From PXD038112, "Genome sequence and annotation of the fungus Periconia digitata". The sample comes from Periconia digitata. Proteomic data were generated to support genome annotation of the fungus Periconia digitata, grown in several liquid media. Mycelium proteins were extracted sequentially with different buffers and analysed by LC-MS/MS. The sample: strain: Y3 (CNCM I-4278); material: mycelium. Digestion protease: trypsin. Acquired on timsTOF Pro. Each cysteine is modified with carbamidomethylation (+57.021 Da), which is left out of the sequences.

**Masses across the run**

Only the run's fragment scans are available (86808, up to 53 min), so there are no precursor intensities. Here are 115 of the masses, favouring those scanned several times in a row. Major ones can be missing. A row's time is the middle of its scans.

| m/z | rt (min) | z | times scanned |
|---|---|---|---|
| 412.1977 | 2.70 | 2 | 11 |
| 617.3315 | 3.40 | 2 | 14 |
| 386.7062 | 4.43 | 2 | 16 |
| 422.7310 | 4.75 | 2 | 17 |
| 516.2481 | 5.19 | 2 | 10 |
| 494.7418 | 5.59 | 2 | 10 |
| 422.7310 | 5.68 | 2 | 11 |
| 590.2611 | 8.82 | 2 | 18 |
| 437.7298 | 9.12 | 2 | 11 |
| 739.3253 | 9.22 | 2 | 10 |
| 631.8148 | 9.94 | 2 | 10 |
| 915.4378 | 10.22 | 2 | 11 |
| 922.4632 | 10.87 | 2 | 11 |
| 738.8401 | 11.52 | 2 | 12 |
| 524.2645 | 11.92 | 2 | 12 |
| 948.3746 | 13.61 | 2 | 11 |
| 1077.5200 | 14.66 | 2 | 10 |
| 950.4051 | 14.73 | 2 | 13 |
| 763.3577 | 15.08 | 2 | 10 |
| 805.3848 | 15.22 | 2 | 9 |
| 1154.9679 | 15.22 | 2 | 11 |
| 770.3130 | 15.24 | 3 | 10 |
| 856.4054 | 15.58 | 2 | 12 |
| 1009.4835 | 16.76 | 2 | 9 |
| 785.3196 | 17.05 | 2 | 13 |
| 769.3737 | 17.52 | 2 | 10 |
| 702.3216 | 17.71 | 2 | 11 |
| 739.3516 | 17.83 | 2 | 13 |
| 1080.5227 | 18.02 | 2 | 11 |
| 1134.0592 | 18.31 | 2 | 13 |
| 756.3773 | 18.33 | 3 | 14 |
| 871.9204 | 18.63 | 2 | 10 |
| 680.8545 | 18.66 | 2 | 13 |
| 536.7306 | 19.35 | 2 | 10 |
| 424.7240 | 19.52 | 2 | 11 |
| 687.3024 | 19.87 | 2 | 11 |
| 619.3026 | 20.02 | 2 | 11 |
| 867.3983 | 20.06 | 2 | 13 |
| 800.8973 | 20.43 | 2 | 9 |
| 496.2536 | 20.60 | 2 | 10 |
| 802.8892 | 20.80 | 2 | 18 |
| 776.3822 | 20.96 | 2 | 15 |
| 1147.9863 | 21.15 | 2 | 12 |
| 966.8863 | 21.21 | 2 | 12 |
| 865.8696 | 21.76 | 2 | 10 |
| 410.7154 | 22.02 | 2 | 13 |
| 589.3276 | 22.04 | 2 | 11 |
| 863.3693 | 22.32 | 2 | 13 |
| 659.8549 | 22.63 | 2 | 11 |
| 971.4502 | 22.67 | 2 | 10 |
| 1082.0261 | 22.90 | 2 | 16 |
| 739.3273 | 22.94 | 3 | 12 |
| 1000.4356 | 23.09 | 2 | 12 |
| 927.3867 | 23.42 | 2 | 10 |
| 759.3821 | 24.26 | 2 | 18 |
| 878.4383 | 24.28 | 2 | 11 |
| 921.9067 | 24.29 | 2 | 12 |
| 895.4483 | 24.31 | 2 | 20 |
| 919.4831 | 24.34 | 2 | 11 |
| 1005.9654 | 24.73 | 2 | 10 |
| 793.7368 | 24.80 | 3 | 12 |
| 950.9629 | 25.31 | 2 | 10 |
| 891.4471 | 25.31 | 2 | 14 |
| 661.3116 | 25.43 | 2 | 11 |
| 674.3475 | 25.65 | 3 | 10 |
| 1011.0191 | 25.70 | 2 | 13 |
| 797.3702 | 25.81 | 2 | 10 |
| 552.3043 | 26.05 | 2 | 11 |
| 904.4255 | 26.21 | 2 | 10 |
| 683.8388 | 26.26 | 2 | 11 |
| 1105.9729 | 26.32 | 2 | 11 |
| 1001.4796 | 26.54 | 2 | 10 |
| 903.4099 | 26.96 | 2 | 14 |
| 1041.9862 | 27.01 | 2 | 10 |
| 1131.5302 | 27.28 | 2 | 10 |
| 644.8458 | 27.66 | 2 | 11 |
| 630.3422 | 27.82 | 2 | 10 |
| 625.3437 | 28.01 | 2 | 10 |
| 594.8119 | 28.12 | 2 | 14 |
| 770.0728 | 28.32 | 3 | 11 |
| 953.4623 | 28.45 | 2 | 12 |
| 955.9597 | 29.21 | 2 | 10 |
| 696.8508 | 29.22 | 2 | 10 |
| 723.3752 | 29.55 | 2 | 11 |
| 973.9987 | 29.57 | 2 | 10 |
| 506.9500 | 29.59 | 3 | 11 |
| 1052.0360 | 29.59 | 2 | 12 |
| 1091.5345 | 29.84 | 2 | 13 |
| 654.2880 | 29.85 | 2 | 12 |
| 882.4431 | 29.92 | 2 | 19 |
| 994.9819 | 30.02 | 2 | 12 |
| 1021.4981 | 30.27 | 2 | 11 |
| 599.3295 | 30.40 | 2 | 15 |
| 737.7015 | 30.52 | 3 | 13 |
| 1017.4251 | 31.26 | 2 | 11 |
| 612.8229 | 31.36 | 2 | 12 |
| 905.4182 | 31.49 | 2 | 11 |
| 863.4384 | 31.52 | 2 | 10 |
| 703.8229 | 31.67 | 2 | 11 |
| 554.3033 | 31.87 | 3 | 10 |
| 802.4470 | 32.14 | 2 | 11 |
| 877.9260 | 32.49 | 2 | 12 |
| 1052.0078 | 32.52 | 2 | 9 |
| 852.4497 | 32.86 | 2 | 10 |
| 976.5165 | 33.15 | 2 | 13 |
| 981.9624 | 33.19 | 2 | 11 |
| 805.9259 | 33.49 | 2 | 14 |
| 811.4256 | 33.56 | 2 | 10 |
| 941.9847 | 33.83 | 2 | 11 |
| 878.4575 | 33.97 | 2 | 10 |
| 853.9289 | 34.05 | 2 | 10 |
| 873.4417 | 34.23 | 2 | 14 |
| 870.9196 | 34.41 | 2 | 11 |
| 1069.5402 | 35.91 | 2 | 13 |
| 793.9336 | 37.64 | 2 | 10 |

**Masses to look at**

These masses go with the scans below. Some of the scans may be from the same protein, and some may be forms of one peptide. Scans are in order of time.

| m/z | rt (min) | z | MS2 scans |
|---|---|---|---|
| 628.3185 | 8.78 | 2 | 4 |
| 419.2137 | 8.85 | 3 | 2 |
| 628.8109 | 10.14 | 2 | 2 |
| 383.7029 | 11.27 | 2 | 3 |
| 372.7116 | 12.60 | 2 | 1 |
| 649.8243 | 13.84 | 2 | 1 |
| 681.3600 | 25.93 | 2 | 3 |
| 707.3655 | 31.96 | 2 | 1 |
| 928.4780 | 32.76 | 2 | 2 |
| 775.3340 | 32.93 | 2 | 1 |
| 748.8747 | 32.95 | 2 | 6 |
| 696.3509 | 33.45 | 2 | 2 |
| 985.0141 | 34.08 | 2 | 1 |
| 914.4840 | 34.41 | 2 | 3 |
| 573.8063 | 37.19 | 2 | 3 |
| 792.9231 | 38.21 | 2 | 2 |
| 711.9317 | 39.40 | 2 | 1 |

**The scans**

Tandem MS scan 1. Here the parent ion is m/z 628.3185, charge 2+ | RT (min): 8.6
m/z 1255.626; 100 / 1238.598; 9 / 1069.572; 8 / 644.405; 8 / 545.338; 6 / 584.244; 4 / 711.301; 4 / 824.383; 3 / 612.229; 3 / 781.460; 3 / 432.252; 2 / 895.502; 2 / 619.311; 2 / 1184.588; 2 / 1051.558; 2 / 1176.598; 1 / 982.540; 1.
Labelled peaks: [(432.25, "y4"), (545.34, "y5"), (644.41, "y6"), (781.46, "y7"), (895.50, "y8"), (982.54, "y9"), (1069.57, "y10"), (1184.59, "y11"), (612.23, "b6"), (711.30, "b7"), (824.38, "b8"), (1051.56, "y10-H2O"), (619.31, "prec-H2O^2"), (1255.63, "prec")]
Suggested sequence: ADSSNHVIVSAR (prob. 99%)
Source protein: Short chain dehydrogenase (PDIGIT_LOCUS2710, A0A9W4U8N1)

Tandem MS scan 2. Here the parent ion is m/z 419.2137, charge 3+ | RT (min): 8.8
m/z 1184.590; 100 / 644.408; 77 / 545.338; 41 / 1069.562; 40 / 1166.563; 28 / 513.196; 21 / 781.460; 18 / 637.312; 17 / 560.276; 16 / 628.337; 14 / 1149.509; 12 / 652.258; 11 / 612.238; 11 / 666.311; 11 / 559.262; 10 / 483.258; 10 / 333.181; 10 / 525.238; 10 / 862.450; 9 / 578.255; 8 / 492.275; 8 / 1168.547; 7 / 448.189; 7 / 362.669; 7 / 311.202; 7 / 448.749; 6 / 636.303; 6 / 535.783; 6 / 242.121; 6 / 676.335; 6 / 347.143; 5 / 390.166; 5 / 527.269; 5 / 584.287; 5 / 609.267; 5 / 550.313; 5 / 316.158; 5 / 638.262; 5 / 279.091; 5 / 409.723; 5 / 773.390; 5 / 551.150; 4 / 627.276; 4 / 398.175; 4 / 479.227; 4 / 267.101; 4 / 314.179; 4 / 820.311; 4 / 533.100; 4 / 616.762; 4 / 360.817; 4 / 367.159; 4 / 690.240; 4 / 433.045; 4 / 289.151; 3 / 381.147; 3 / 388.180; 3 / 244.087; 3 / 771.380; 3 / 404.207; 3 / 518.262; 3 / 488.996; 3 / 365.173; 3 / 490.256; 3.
Same neutral mass as scan 1, at another charge and at about the same time. Recurring here: scan 1's b6, y5, y6, y7, y10 and y11.
Labelled peaks: [(333.18, "y3"), (545.34, "y5"), (644.41, "y6"), (781.46, "y7"), (1069.56, "y10"), (1184.59, "y11"), (612.24, "b6"), (316.16, "y3-NH3"), (483.26, "y9-NH3^2"), (1166.56, "y11-H2O"), (584.29, "y11-NH3^2"), (347.14, "b7-H2O^2")]
Suggested sequence: ADSSNHVIVSAR (prob. 90%)
Source protein: Short chain dehydrogenase (PDIGIT_LOCUS2710, A0A9W4U8N1)

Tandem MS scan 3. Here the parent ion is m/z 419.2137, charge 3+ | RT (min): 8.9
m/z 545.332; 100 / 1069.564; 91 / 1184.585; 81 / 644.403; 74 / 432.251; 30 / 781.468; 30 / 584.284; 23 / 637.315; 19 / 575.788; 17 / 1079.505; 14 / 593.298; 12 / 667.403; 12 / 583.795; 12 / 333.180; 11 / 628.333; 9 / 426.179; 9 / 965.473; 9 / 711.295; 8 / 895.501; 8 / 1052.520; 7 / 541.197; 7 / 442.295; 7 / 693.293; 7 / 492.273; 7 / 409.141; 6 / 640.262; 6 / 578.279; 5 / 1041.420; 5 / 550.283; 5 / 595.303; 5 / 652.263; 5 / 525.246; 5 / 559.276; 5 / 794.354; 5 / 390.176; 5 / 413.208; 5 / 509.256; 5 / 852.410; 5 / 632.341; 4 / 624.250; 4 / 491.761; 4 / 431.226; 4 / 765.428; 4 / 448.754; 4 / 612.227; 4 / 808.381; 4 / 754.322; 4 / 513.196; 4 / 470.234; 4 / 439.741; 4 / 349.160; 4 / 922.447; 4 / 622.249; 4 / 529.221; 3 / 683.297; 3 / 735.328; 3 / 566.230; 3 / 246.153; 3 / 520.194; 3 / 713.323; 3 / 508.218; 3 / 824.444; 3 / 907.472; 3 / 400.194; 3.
Same precursor as scan 2 and at about the same time. The peaks in common include scan 2's b6, y3, y5, y6, y7, y10 and y11.
Labelled peaks: [(246.15, "y2"), (333.18, "y3"), (432.25, "y4"), (545.33, "y5"), (644.40, "y6"), (781.47, "y7"), (895.50, "y8"), (491.76, "y9^2"), (1069.56, "y10"), (1184.59, "y11"), (612.23, "b6"), (711.30, "b7"), (439.74, "y8-NH3^2"), (1052.52, "y10-NH3"), (583.80, "y11-H2O^2"), (584.28, "y11-NH3^2"), (693.29, "b7-H2O"), (413.21, "prec-H2O^3")]
Suggested sequence: ADSSNHVIVSAR (prob. 99%)
Source protein: Short chain dehydrogenase (PDIGIT_LOCUS2710, A0A9W4U8N1)

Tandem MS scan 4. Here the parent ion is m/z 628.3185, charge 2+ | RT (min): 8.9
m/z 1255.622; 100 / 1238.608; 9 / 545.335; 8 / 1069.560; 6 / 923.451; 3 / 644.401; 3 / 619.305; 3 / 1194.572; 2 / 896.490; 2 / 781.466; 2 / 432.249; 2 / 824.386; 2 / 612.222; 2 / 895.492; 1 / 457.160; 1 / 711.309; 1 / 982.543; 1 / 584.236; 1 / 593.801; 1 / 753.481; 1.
The same precursor as scan 1 and at about the same time. Shared peaks include that scan's b8, y4, y5, y6, y7, y8, y9 and y10.
Labelled peaks: [(432.25, "y4"), (545.34, "y5"), (644.40, "y6"), (781.47, "y7"), (895.49, "y8"), (982.54, "y9"), (1069.56, "y10"), (612.22, "b6"), (711.31, "b7"), (824.39, "b8"), (923.45, "b9"), (457.16, "b5-H2O"), (584.24, "a6"), (619.31, "prec-H2O^2"), (1255.62, "prec")]
Suggested sequence: ADSSNHVIVSAR (prob. 99%)
Source protein: Short chain dehydrogenase (PDIGIT_LOCUS2710, A0A9W4U8N1)

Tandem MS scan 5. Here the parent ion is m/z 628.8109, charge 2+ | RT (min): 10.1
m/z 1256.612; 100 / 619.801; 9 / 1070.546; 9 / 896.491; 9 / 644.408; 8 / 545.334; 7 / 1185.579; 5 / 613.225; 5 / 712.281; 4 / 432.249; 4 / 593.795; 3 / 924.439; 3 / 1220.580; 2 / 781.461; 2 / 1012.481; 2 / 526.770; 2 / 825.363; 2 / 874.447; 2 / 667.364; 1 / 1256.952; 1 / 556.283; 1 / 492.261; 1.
Relative to scan 1, this peptide measures about 0.98 Da heavier. Shared peaks include scan 1's y4, y5, y6 and y7. Shifted by that mass: scan 1's b6 to 613.23, b7 to 712.28, b8 to 825.36, y8 to 896.49, y10 to 1070.55.
Labelled peaks: [(432.25, "y4"), (545.33, "y5"), (644.41, "y6"), (781.46, "y7"), (896.49, "y8"), (492.26, "y9^2"), (1070.55, "y10"), (1185.58, "y11"), (613.23, "b6"), (712.28, "b7"), (825.36, "b8"), (924.44, "b9"), (526.77, "y10-H2O^2"), (619.80, "prec-H2O^2"), (1256.61, "prec")]
Suggested sequence: ADSSN(deam)HVIVSAR (prob. 99%)
Source protein: Short chain dehydrogenase (PDIGIT_LOCUS2710, A0A9W4U8N1)

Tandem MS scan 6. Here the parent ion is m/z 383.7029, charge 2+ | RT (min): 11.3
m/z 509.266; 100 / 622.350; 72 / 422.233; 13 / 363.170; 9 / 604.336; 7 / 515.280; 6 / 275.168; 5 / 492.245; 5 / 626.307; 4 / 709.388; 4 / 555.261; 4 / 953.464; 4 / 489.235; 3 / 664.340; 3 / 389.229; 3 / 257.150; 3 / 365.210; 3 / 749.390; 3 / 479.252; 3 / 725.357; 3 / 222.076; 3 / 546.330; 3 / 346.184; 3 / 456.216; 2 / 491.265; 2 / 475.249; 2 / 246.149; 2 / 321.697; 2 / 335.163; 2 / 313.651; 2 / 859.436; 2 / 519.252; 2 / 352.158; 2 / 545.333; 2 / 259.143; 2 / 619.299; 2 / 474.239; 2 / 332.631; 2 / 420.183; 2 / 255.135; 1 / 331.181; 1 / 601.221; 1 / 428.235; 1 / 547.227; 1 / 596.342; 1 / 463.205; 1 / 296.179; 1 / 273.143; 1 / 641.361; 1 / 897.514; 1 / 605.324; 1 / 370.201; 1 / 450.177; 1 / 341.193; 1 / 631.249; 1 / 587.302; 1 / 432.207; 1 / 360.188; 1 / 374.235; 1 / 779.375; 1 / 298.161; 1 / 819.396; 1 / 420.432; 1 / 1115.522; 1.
Labelled peaks: [(275.17, "y2"), (422.23, "y3"), (509.27, "y4"), (255.14, "y4^2"), (622.35, "y5"), (709.39, "y6"), (492.25, "b5"), (491.27, "y4-H2O"), (604.34, "y5-H2O"), (605.32, "y5-NH3"), (346.18, "y6-H2O^2"), (474.24, "b5-H2O")]
Suggested sequence: GSLSFQK (prob. 95%)
Source protein: Short chain dehydrogenase (PDIGIT_LOCUS2710, A0A9W4U8N1)

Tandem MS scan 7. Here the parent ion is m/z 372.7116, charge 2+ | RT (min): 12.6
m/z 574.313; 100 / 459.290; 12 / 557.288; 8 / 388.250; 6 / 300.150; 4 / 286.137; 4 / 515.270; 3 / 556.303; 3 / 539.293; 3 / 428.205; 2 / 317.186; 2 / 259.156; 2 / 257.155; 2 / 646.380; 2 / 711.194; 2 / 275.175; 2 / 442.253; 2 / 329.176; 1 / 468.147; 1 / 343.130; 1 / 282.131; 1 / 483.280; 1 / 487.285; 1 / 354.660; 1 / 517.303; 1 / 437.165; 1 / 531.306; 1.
Labelled peaks: [(275.18, "y2"), (388.25, "y3"), (459.29, "y4"), (574.31, "y5"), (286.14, "b3"), (442.25, "y4-NH3"), (556.30, "y5-H2O"), (557.29, "y5-NH3"), (300.15, "internal-LDA")]
Suggested sequence: GLDALQK (prob. 80%)
Source protein: Short chain dehydrogenase (PDIGIT_LOCUS2710, A0A9W4U8N1), if the peptide is right

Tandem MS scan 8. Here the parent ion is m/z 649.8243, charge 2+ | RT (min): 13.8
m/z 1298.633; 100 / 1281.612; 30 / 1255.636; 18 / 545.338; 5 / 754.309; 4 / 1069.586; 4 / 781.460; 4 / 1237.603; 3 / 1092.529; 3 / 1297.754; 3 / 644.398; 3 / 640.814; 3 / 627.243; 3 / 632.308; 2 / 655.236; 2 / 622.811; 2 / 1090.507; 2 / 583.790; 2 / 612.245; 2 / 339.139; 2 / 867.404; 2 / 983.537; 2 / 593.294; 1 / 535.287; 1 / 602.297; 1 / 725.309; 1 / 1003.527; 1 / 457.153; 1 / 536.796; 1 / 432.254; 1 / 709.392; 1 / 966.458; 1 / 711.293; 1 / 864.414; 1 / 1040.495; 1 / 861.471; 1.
Labelled peaks: [(432.25, "y4"), (545.34, "y5"), (644.40, "y6"), (781.46, "y7"), (1069.59, "y10"), (535.29, "y10^2"), (655.24, "b6"), (754.31, "b7"), (867.40, "b8"), (966.46, "b9"), (583.79, "y11-H2O^2"), (627.24, "a6"), (640.81, "prec-H2O^2"), (1298.63, "prec")]
Suggested sequence: (carb)-ADSSNHVIVSAR (prob. 35%)
Source protein: Short chain dehydrogenase (PDIGIT_LOCUS2710, A0A9W4U8N1), if the peptide is right

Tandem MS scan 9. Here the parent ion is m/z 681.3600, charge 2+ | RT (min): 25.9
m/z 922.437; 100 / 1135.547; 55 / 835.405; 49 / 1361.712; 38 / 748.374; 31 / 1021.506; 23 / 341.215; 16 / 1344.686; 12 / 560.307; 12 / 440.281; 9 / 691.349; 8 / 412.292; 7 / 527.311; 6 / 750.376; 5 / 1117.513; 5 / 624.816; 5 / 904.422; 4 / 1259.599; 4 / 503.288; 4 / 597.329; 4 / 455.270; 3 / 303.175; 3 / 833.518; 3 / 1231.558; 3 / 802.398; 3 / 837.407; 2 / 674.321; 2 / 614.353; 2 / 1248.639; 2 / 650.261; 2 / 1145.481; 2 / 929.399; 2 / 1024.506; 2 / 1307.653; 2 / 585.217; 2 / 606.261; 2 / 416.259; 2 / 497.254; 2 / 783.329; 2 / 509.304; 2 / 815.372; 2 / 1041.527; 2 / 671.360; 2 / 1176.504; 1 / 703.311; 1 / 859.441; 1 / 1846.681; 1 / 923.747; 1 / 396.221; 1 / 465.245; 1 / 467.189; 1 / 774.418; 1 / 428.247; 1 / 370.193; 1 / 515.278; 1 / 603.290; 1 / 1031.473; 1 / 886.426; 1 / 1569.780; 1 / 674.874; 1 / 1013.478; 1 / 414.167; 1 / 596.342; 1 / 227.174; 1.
Labelled peaks: [(303.18, "y3"), (416.26, "y4"), (503.29, "y5"), (560.31, "y6"), (691.35, "y7"), (748.37, "y8"), (835.41, "y9"), (922.44, "y10"), (1021.51, "y11"), (1135.55, "y12"), (1248.64, "y13"), (624.82, "y13^2"), (227.17, "b2"), (341.22, "b3"), (440.28, "b4"), (527.31, "b5"), (614.35, "b6"), (671.36, "b7"), (802.40, "b8"), (859.44, "b9"), (674.32, "y7-NH3"), (904.42, "y10-H2O"), (1117.51, "y12-H2O"), (509.30, "b5-H2O"), (596.34, "b6-H2O"), (597.33, "b6-NH3"), (1041.53, "b11-H2O"), (412.29, "a4"), (1361.71, "prec")]
Suggested sequence: IINVSSGMGSIGAR (prob. 99%)
Source protein: Short chain dehydrogenase (PDIGIT_LOCUS2710, A0A9W4U8N1)

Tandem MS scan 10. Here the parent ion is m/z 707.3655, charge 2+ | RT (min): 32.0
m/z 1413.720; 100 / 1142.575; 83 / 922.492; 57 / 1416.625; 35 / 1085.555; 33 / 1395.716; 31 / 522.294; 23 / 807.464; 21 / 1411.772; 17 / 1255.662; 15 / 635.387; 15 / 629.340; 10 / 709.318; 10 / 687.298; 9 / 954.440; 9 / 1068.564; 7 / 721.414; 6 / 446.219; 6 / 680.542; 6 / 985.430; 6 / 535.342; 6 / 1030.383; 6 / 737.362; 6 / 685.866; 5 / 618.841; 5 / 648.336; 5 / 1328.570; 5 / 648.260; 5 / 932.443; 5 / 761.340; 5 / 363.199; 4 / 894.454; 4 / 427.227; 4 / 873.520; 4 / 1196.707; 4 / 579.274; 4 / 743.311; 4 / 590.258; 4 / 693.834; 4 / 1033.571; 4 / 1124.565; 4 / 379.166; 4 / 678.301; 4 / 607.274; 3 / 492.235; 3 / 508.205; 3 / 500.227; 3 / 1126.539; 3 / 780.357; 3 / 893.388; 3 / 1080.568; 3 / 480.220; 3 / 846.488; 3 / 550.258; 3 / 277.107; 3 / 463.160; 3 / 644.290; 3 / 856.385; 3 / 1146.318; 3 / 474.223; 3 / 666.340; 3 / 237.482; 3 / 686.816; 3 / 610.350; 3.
Labelled peaks: [(522.29, "y4"), (635.39, "y5"), (807.46, "y7"), (922.49, "y8"), (1085.56, "y9"), (1142.58, "y10"), (1255.66, "y11"), (492.24, "b5"), (607.27, "b6"), (1124.57, "y10-H2O"), (648.34, "y12-NH3^2"), (474.22, "b5-H2O"), (761.34, "b8-H2O"), (579.27, "a6"), (1413.72, "prec")]
Suggested sequence: TGIGYDTALYLAR (prob. 99%)
Source protein: Short chain dehydrogenase (PDIGIT_LOCUS2710, A0A9W4U8N1)

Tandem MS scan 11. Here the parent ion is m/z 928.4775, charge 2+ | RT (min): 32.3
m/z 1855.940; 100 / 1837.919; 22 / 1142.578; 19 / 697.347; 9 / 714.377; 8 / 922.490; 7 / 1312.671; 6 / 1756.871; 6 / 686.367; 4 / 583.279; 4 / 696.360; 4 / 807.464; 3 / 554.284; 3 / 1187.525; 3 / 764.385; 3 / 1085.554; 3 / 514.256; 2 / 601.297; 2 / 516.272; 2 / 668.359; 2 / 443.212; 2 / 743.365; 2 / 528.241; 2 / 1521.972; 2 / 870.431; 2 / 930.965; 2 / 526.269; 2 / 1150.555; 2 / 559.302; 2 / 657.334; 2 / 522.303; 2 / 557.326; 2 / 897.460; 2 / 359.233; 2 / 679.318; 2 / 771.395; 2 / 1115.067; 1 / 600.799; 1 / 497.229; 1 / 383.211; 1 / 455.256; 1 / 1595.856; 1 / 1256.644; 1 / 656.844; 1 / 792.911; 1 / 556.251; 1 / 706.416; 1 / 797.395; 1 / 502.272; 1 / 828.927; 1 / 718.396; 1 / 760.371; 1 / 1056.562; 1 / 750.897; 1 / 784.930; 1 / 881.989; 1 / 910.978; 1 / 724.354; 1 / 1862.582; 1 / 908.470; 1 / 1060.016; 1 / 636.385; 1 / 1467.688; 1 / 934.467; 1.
Against scan 10, the neutral mass is about 442.22 Da heavier. The peaks in common include that scan's y4, y7, y8, y9 and y10. Moved by the same mass: that scan's b5 to 934.47 (b10 here).
Labelled peaks: [(359.23, "y3"), (522.30, "y4"), (706.42, "y6"), (807.46, "y7"), (922.49, "y8"), (1085.55, "y9"), (1142.58, "y10"), (1312.67, "y12"), (656.84, "y12^2"), (764.39, "y14^2"), (1756.87, "y17"), (601.30, "b7"), (714.38, "b8"), (771.40, "b9"), (934.47, "b10"), (1150.56, "b12"), (870.43, "y17-NH3^2"), (526.27, "b6-H2O"), (583.28, "b7-H2O"), (696.36, "b8-H2O"), (697.35, "b8-NH3"), (1855.94, "prec")]
Suggested sequence: VTGANTGIGYDTALYLAR (prob. 99%)
Source protein: Short chain dehydrogenase (PDIGIT_LOCUS2710, A0A9W4U8N1)

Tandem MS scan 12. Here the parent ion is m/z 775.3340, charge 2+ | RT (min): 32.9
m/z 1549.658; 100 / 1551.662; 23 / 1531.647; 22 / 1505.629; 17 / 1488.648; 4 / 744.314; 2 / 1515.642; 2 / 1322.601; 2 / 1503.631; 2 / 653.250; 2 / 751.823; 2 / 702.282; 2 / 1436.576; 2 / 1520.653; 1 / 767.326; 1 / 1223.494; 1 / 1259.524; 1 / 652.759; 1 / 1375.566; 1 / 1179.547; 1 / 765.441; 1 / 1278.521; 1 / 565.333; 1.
Labelled peaks: [(565.33, "y5"), (765.44, "y7"), (1436.58, "y13"), (652.76, "y12-NH3^2"), (1549.66, "prec")]
Suggested sequence: LDVSSDDSIFTAVK with an iron(III) ion in place of three protons (+52.911 Da) (unlocalised) (prob. 40%)
Source protein: Short chain dehydrogenase (PDIGIT_LOCUS2710, A0A9W4U8N1), if the peptide is right

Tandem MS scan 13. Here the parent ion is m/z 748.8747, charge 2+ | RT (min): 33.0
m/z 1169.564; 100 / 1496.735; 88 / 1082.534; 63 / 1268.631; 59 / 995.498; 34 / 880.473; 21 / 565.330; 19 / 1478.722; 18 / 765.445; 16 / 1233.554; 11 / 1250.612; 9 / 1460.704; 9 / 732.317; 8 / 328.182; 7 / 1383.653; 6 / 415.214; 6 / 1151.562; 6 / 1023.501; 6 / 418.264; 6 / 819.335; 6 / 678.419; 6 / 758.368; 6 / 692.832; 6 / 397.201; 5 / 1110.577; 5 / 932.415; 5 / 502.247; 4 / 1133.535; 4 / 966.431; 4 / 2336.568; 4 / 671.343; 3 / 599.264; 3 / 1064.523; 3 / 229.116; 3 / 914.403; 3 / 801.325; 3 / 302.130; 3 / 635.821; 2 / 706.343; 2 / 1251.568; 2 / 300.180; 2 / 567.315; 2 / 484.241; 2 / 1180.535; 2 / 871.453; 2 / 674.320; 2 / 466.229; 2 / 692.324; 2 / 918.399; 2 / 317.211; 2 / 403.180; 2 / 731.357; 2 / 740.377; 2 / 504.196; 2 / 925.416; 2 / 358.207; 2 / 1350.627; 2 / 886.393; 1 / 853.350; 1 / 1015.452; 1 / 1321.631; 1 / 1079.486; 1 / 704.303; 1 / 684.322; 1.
Labelled peaks: [(317.21, "y3"), (418.26, "y4"), (565.33, "y5"), (678.42, "y6"), (765.45, "y7"), (880.47, "y8"), (995.50, "y9"), (1082.53, "y10"), (1169.56, "y11"), (1268.63, "y12"), (1383.65, "y13"), (692.32, "y13^2"), (229.12, "b2"), (328.18, "b3"), (415.21, "b4"), (502.25, "b5"), (819.34, "b8"), (932.42, "b9"), (1079.49, "b10"), (1180.54, "b11"), (1251.57, "b12"), (1350.63, "b13"), (1064.52, "y10-H2O"), (1151.56, "y11-H2O"), (1250.61, "y12-H2O"), (397.20, "b4-H2O"), (484.24, "b5-H2O"), (599.26, "b6-H2O"), (801.33, "b8-H2O"), (914.40, "b9-H2O"), (1233.55, "b12-H2O"), (1496.74, "prec")]
Suggested sequence: LDVSSDDSIFTAVK (prob. 99%)
Source protein: Short chain dehydrogenase (PDIGIT_LOCUS2710, A0A9W4U8N1)

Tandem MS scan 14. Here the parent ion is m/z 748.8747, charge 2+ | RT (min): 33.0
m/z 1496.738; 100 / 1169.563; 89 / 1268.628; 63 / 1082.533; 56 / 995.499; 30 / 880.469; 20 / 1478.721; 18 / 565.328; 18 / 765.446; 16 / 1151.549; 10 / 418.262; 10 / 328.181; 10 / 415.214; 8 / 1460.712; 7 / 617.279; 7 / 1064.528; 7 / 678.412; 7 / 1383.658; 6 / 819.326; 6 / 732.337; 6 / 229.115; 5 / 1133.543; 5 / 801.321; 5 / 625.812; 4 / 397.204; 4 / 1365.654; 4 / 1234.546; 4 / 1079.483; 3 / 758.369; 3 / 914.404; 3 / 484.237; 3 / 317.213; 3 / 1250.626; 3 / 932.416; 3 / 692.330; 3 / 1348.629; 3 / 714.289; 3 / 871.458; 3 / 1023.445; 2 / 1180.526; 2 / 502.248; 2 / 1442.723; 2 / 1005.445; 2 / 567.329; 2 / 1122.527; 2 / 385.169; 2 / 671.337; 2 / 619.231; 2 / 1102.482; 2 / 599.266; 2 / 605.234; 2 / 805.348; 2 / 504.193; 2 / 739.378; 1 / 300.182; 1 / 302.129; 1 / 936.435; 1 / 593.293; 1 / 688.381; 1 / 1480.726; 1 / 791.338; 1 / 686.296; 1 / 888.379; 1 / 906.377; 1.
Same precursor as scan 13 and at about the same time. Recurring here: scan 13's y7, y8, y9, y10, y11, y12, y13 and y13^2.
Labelled peaks: [(317.21, "y3"), (418.26, "y4"), (565.33, "y5"), (678.41, "y6"), (765.45, "y7"), (880.47, "y8"), (995.50, "y9"), (1082.53, "y10"), (1169.56, "y11"), (1268.63, "y12"), (1383.66, "y13"), (692.33, "y13^2"), (229.12, "b2"), (328.18, "b3"), (415.21, "b4"), (502.25, "b5"), (617.28, "b6"), (819.33, "b8"), (932.42, "b9"), (1079.48, "b10"), (1180.53, "b11"), (1064.53, "y10-H2O"), (1151.55, "y11-H2O"), (1250.63, "y12-H2O"), (625.81, "y12-H2O^2"), (1365.65, "y13-H2O"), (397.20, "b4-H2O"), (484.24, "b5-H2O"), (599.27, "b6-H2O"), (714.29, "b7-H2O"), (801.32, "b8-H2O"), (914.40, "b9-H2O"), (791.34, "a8"), (1496.74, "prec")]
Suggested sequence: LDVSSDDSIFTAVK (prob. 99%)
Source protein: Short chain dehydrogenase (PDIGIT_LOCUS2710, A0A9W4U8N1)

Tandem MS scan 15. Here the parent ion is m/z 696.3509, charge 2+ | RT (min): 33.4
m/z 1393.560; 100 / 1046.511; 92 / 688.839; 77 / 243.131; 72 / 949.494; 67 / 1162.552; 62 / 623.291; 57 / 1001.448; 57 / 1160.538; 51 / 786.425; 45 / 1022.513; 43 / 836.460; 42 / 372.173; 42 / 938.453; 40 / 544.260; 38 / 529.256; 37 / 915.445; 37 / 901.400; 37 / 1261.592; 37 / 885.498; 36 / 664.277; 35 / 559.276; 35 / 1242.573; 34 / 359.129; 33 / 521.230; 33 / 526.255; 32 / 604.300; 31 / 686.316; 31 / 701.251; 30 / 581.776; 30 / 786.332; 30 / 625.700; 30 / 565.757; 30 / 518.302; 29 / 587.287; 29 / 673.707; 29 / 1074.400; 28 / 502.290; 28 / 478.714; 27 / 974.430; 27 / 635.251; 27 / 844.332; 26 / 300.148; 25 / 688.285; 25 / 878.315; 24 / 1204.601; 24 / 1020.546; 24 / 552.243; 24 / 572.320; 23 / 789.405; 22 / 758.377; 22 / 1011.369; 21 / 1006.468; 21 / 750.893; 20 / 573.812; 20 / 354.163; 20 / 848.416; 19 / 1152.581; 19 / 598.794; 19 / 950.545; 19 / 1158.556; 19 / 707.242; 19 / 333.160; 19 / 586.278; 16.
Labelled peaks: [(949.49, "y8"), (1020.55, "y9"), (243.13, "b2"), (372.17, "b3"), (1046.51, "b9"), (354.16, "b3-H2O"), (686.32, "b6-H2O"), (1242.57, "b11-H2O")]
Suggested sequence: EIEANFDKVDVL (prob. 60%)
Source protein: Short chain dehydrogenase (PDIGIT_LOCUS2710, A0A9W4U8N1), if the peptide is right

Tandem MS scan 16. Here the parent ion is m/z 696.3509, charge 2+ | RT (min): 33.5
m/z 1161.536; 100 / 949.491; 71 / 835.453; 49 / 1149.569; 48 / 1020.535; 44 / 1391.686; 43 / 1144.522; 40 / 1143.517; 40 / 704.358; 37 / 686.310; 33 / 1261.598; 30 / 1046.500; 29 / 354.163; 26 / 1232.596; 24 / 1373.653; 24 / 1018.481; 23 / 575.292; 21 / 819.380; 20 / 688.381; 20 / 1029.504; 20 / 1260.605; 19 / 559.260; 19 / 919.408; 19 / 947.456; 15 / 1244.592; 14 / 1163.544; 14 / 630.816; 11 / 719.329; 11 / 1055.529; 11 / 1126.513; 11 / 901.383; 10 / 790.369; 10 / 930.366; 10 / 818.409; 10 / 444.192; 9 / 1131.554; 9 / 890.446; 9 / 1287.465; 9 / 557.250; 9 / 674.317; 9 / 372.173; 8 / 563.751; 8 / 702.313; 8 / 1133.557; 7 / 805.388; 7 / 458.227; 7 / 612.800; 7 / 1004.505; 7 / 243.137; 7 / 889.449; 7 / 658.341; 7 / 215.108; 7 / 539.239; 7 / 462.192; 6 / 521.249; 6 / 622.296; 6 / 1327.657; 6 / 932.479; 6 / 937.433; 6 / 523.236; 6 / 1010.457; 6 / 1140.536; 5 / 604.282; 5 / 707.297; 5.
Labelled peaks: [(688.38, "y6"), (835.45, "y7"), (949.49, "y8"), (1020.54, "y9"), (1149.57, "y10"), (575.29, "y10^2"), (243.14, "b2"), (372.17, "b3"), (557.25, "b5"), (947.46, "b8"), (1046.50, "b9"), (1161.54, "b10"), (1260.61, "b11"), (630.82, "b11^2"), (932.48, "y8-NH3"), (1131.55, "y10-H2O"), (354.16, "b3-H2O"), (539.24, "b5-H2O"), (686.31, "b6-H2O"), (1029.50, "b9-NH3"), (1143.52, "b10-H2O"), (1144.52, "b10-NH3"), (622.30, "b11-NH3^2")]
Suggested sequence: EIEANFDKVDVL (prob. 99%)
Source protein: Short chain dehydrogenase (PDIGIT_LOCUS2710, A0A9W4U8N1)

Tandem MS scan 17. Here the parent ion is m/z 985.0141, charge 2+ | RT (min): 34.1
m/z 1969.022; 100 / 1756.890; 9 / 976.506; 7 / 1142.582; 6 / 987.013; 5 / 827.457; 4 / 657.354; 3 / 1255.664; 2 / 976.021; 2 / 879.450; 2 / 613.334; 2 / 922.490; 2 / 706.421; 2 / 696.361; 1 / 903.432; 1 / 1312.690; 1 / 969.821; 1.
Against scan 11, the neutral mass is about 113.07 Da heavier. Recurring here: that scan's y6, y8, y10, y12 and y17. Shifted by that mass: that scan's b8 to 827.46 (b9 here).
Labelled peaks: [(706.42, "y6"), (922.49, "y8"), (1142.58, "y10"), (1255.66, "y11"), (1312.69, "y12"), (1756.89, "y17"), (657.35, "b7"), (827.46, "b9"), (696.36, "b8-H2O"), (976.02, "prec-H2O^2"), (976.51, "prec-NH3^2"), (1969.02, "prec")]
Suggested sequence: LVTGANTGIGYDTALYLAR (prob. 90%)
Source protein: Short chain dehydrogenase (PDIGIT_LOCUS2710, A0A9W4U8N1)

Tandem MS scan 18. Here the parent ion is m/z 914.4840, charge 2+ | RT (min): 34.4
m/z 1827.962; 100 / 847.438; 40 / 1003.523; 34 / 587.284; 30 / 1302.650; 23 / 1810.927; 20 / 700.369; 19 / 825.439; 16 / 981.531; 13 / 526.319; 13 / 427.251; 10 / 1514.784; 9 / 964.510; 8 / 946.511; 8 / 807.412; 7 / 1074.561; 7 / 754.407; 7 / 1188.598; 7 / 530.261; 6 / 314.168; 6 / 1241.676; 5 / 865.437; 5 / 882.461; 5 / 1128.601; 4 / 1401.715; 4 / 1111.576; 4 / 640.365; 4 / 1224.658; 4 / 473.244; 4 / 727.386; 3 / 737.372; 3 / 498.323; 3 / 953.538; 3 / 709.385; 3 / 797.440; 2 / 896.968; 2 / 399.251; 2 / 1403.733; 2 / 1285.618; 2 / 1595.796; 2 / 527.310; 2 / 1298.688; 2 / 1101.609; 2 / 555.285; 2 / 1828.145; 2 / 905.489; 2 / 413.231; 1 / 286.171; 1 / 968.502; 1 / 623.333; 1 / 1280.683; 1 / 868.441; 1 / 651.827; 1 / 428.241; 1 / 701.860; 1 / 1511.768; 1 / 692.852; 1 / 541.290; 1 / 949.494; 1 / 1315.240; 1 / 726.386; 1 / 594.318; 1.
Labelled peaks: [(473.24, "y4"), (530.26, "y5"), (587.28, "y6"), (700.37, "y7"), (847.44, "y8"), (946.51, "y9"), (1003.52, "y10"), (1074.56, "y11"), (1188.60, "y12"), (1302.65, "y13"), (651.83, "y13^2"), (1401.72, "y14"), (1514.78, "y15"), (314.17, "b3"), (427.25, "b4"), (526.32, "b5"), (640.37, "b6"), (754.41, "b7"), (825.44, "b8"), (882.46, "b9"), (981.53, "b10"), (1128.60, "b11"), (1241.68, "b12"), (1298.69, "b13"), (1285.62, "y13-NH3"), (692.85, "y14-NH3^2"), (623.33, "b6-NH3"), (737.37, "b7-NH3"), (865.44, "b9-NH3"), (964.51, "b10-NH3"), (1111.58, "b11-NH3"), (1224.66, "b12-NH3"), (1280.68, "b13-H2O"), (286.17, "a3"), (498.32, "a5"), (797.44, "a8"), (953.54, "a10"), (905.49, "prec-H2O^2"), (1827.96, "prec")]
Suggested sequence: VDVLVNNAGVFLGGPNSR (prob. 99%)
Source protein: Short chain dehydrogenase (PDIGIT_LOCUS2710, A0A9W4U8N1)

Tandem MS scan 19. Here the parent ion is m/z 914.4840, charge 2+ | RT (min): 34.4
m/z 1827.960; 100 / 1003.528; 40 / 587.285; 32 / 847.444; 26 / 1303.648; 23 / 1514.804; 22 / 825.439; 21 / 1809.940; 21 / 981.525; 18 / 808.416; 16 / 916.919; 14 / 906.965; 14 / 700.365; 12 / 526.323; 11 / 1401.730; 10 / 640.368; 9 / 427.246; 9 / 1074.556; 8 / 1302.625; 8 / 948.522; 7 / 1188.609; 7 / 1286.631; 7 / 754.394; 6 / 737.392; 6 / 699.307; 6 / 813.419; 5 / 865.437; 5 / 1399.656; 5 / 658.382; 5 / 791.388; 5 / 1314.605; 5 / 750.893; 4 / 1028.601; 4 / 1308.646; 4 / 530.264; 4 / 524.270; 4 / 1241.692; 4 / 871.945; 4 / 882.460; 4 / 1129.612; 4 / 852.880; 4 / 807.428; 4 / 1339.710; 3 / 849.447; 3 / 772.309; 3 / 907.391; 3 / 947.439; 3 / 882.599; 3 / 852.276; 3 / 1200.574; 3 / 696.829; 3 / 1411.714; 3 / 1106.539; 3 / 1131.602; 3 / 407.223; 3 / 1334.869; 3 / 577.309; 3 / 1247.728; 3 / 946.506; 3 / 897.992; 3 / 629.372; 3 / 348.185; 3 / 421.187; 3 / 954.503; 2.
The same precursor as scan 18 and at about the same time. Shared peaks include that scan's y7, y8, y9, y10, y11, y12, y14 and y15.
Labelled peaks: [(530.26, "y5"), (587.29, "y6"), (700.37, "y7"), (847.44, "y8"), (946.51, "y9"), (1003.53, "y10"), (1074.56, "y11"), (1188.61, "y12"), (1401.73, "y14"), (1514.80, "y15"), (807.43, "y16^2"), (526.32, "b5"), (640.37, "b6"), (825.44, "b8"), (882.46, "b9"), (981.53, "b10"), (1241.69, "b12"), (737.39, "b7-NH3"), (808.42, "b8-NH3"), (865.44, "b9-NH3"), (1827.96, "prec")]
Suggested sequence: VDVLVNNAGVFLGGPNSR (prob. 99%)
Source protein: Short chain dehydrogenase (PDIGIT_LOCUS2710, A0A9W4U8N1)

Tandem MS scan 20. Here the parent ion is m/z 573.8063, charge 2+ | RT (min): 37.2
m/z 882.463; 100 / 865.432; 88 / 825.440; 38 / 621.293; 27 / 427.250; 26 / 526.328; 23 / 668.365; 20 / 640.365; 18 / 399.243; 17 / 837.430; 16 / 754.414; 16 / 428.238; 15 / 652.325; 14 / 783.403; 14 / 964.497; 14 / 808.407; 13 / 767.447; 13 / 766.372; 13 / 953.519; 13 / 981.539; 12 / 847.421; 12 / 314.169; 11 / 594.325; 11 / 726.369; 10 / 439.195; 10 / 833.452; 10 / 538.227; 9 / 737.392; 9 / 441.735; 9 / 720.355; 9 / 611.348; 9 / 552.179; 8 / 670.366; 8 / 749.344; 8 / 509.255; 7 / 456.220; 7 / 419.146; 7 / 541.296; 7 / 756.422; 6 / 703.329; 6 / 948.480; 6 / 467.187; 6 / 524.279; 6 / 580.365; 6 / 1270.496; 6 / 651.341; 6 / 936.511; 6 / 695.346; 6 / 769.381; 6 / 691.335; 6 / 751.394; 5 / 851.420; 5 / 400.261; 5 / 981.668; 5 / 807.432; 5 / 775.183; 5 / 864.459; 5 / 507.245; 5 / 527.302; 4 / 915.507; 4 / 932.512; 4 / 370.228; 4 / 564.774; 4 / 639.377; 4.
Compared with scan 18, this peptide measures about 681.36 Da lighter. The peaks in common include that scan's b3, b4, b5, b6, b7, b8, b9 and b10. Shifted by that mass: scan 18's y12 to 507.25 (y5 here), y13 to 621.29 (y6 here), y14 to 720.36 (y7 here).
Labelled peaks: [(507.25, "y5"), (621.29, "y6"), (720.36, "y7"), (833.45, "y8"), (932.51, "y9"), (314.17, "b3"), (427.25, "b4"), (526.33, "b5"), (640.37, "b6"), (754.41, "b7"), (825.44, "b8"), (882.46, "b9"), (981.54, "b10"), (703.33, "y7-NH3"), (915.51, "y9-NH3"), (737.39, "b7-NH3"), (807.43, "b8-H2O"), (808.41, "b8-NH3"), (864.46, "b9-H2O"), (865.43, "b9-NH3"), (964.50, "b10-NH3")]
Suggested sequence: VDVLVNNAGVF (prob. 99%)
Source protein: Short chain dehydrogenase (PDIGIT_LOCUS2710, A0A9W4U8N1)

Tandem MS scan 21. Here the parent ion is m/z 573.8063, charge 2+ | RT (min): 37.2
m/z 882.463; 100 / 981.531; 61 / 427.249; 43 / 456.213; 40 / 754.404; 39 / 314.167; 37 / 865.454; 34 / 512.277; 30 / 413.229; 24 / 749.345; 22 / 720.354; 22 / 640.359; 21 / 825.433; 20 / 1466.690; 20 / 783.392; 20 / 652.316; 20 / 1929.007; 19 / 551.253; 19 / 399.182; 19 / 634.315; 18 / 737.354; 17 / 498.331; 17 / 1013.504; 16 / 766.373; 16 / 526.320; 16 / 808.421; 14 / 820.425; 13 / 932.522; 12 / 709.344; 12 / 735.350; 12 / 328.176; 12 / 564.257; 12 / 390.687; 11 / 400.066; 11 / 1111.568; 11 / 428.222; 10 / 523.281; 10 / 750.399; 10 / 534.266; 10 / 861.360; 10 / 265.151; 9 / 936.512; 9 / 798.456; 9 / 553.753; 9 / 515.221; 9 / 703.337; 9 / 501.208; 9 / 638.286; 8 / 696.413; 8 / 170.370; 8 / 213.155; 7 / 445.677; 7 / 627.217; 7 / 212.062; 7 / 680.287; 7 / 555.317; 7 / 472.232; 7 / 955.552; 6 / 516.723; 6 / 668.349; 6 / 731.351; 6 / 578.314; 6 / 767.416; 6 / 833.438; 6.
The same precursor as scan 20 and at about the same time. Recurring here: scan 20's b6, b7, b8, b9, b10, y7, y8 and y9.
Labelled peaks: [(265.15, "y2"), (720.35, "y7"), (833.44, "y8"), (932.52, "y9"), (314.17, "b3"), (427.25, "b4"), (526.32, "b5"), (640.36, "b6"), (754.40, "b7"), (825.43, "b8"), (882.46, "b9"), (981.53, "b10"), (703.34, "y7-NH3"), (808.42, "b8-NH3"), (865.45, "b9-NH3"), (213.16, "internal-VL")]
Suggested sequence: VDVLVNNAGVF (prob. 99%)
Source protein: Short chain dehydrogenase (PDIGIT_LOCUS2710, A0A9W4U8N1)

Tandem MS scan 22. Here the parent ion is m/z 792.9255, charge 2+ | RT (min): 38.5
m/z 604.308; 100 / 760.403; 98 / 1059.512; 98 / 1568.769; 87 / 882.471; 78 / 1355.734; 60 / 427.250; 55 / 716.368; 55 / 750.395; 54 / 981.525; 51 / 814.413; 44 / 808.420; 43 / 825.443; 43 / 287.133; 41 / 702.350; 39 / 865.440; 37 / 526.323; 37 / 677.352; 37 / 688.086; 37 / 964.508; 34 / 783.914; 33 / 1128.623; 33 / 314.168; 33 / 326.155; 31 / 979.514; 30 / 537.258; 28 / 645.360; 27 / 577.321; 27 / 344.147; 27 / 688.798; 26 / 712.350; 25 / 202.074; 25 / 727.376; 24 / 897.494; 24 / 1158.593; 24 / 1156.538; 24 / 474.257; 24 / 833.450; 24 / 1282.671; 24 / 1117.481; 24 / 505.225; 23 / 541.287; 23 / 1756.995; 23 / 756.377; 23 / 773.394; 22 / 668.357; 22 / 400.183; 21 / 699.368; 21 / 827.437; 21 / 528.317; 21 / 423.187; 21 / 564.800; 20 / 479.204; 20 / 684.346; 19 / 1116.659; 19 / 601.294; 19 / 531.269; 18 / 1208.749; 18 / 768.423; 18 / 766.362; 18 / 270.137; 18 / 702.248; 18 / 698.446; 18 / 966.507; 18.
Relative to scan 18, this peptide measures about 243.12 Da lighter. The peaks in common include that scan's b3, b4, b5, b8, b9, b10 and b11. Shifted by that mass: that scan's y8 to 604.31 (y6 here), y10 to 760.40 (y8 here), y13 to 1059.51 (y11 here), y14 to 1158.59 (y12 here).
Labelled peaks: [(287.13, "y3"), (604.31, "y6"), (760.40, "y8"), (1059.51, "y11"), (1158.59, "y12"), (314.17, "b3"), (427.25, "b4"), (526.32, "b5"), (825.44, "b8"), (882.47, "b9"), (981.53, "b10"), (1128.62, "b11"), (1355.73, "b14"), (814.41, "y9-NH3"), (808.42, "b8-NH3"), (865.44, "b9-NH3"), (964.51, "b10-NH3"), (783.91, "prec-H2O^2")]
Suggested sequence: VDVLVNNAGVFLGGPN (prob. 99%)
Source protein: Short chain dehydrogenase (PDIGIT_LOCUS2710, A0A9W4U8N1)

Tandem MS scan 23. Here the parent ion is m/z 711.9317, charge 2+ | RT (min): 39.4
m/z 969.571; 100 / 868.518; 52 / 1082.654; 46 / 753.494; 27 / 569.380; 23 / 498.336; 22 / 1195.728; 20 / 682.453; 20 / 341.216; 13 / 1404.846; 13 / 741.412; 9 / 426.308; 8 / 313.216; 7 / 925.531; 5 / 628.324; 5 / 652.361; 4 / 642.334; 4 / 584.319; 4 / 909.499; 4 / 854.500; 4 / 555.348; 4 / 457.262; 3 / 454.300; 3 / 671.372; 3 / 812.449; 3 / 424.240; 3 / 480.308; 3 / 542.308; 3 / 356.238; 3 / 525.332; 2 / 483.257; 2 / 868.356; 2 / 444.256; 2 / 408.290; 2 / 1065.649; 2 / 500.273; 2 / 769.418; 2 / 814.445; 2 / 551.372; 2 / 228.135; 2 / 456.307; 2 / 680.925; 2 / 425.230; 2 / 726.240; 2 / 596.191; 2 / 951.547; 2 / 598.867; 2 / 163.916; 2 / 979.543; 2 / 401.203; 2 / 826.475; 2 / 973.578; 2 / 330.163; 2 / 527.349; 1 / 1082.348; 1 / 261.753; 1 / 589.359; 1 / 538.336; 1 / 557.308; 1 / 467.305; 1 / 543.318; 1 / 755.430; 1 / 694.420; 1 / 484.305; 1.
Labelled peaks: [(498.34, "y4"), (569.38, "y5"), (682.45, "y6"), (753.49, "y7"), (868.52, "y8"), (969.57, "y9"), (1082.65, "y10"), (1195.73, "y11"), (228.14, "b3"), (341.22, "b4"), (454.30, "b5"), (555.35, "b6"), (741.41, "b8"), (854.50, "b9"), (925.53, "b10"), (951.55, "y9-H2O"), (589.36, "y11-H2O^2"), (652.36, "b7-H2O"), (426.31, "a5"), (527.35, "a6"), (330.16, "internal-LTD"), (401.20, "internal-LTDA")]
Suggested sequence: GAVILTDALAPLLR (prob. 99%)
Source protein: Short chain dehydrogenase (PDIGIT_LOCUS2710, A0A9W4U8N1)

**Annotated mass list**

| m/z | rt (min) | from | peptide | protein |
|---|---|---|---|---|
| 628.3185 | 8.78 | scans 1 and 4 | ADSSNHVIVSAR | Short chain dehydrogenase (A0A9W4U8N1) |
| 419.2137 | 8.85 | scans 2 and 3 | ADSSNHVIVSAR | Short chain dehydrogenase (A0A9W4U8N1) |
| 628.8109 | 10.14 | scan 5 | ADSSN(deam)HVIVSAR | Short chain dehydrogenase (A0A9W4U8N1) |
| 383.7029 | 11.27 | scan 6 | GSLSFQK | Short chain dehydrogenase (A0A9W4U8N1) |
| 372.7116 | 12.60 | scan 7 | GLDALQK (uncertain) | Short chain dehydrogenase (A0A9W4U8N1), if the peptide is right |
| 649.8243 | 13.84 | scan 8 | (carb)-ADSSNHVIVSAR (only a guess) | Short chain dehydrogenase (A0A9W4U8N1), if the peptide is right |
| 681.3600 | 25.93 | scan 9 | IINVSSGMGSIGAR | Short chain dehydrogenase (A0A9W4U8N1) |
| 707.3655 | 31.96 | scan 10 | TGIGYDTALYLAR | Short chain dehydrogenase (A0A9W4U8N1) |
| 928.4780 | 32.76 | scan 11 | VTGANTGIGYDTALYLAR | Short chain dehydrogenase (A0A9W4U8N1) |
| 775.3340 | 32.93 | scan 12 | LDVSSDDSIFTAVK with an iron(III) ion in place of three protons (+52.911 Da); the site is not settled (only a guess) | Short chain dehydrogenase (A0A9W4U8N1), if the peptide is right |
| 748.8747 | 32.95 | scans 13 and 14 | LDVSSDDSIFTAVK | Short chain dehydrogenase (A0A9W4U8N1) |
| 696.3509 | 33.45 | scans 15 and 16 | EIEANFDKVDVL | Short chain dehydrogenase (A0A9W4U8N1) |
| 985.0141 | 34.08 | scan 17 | LVTGANTGIGYDTALYLAR | Short chain dehydrogenase (A0A9W4U8N1) |
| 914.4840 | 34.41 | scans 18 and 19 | VDVLVNNAGVFLGGPNSR | Short chain dehydrogenase (A0A9W4U8N1) |
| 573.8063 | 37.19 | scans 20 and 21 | VDVLVNNAGVF | Short chain dehydrogenase (A0A9W4U8N1) |
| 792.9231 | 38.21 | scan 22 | VDVLVNNAGVFLGGPN | Short chain dehydrogenase (A0A9W4U8N1) |
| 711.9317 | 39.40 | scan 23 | GAVILTDALAPLLR | Short chain dehydrogenase (A0A9W4U8N1) |

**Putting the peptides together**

- Scans 1, 2, 3, 4, 5, 6, 9, 10, 11, 13, 14, 16, 17, 18, 19, 20, 21, 22 and 23: 12 peptides of Short chain dehydrogenase (PDIGIT_LOCUS2710, A0A9W4U8N1). These scans cover residues 9-39, 58-104, 117-130 and 137-150 of its 257 residues. Scans 7, 8, 12 and 15 may belong here too.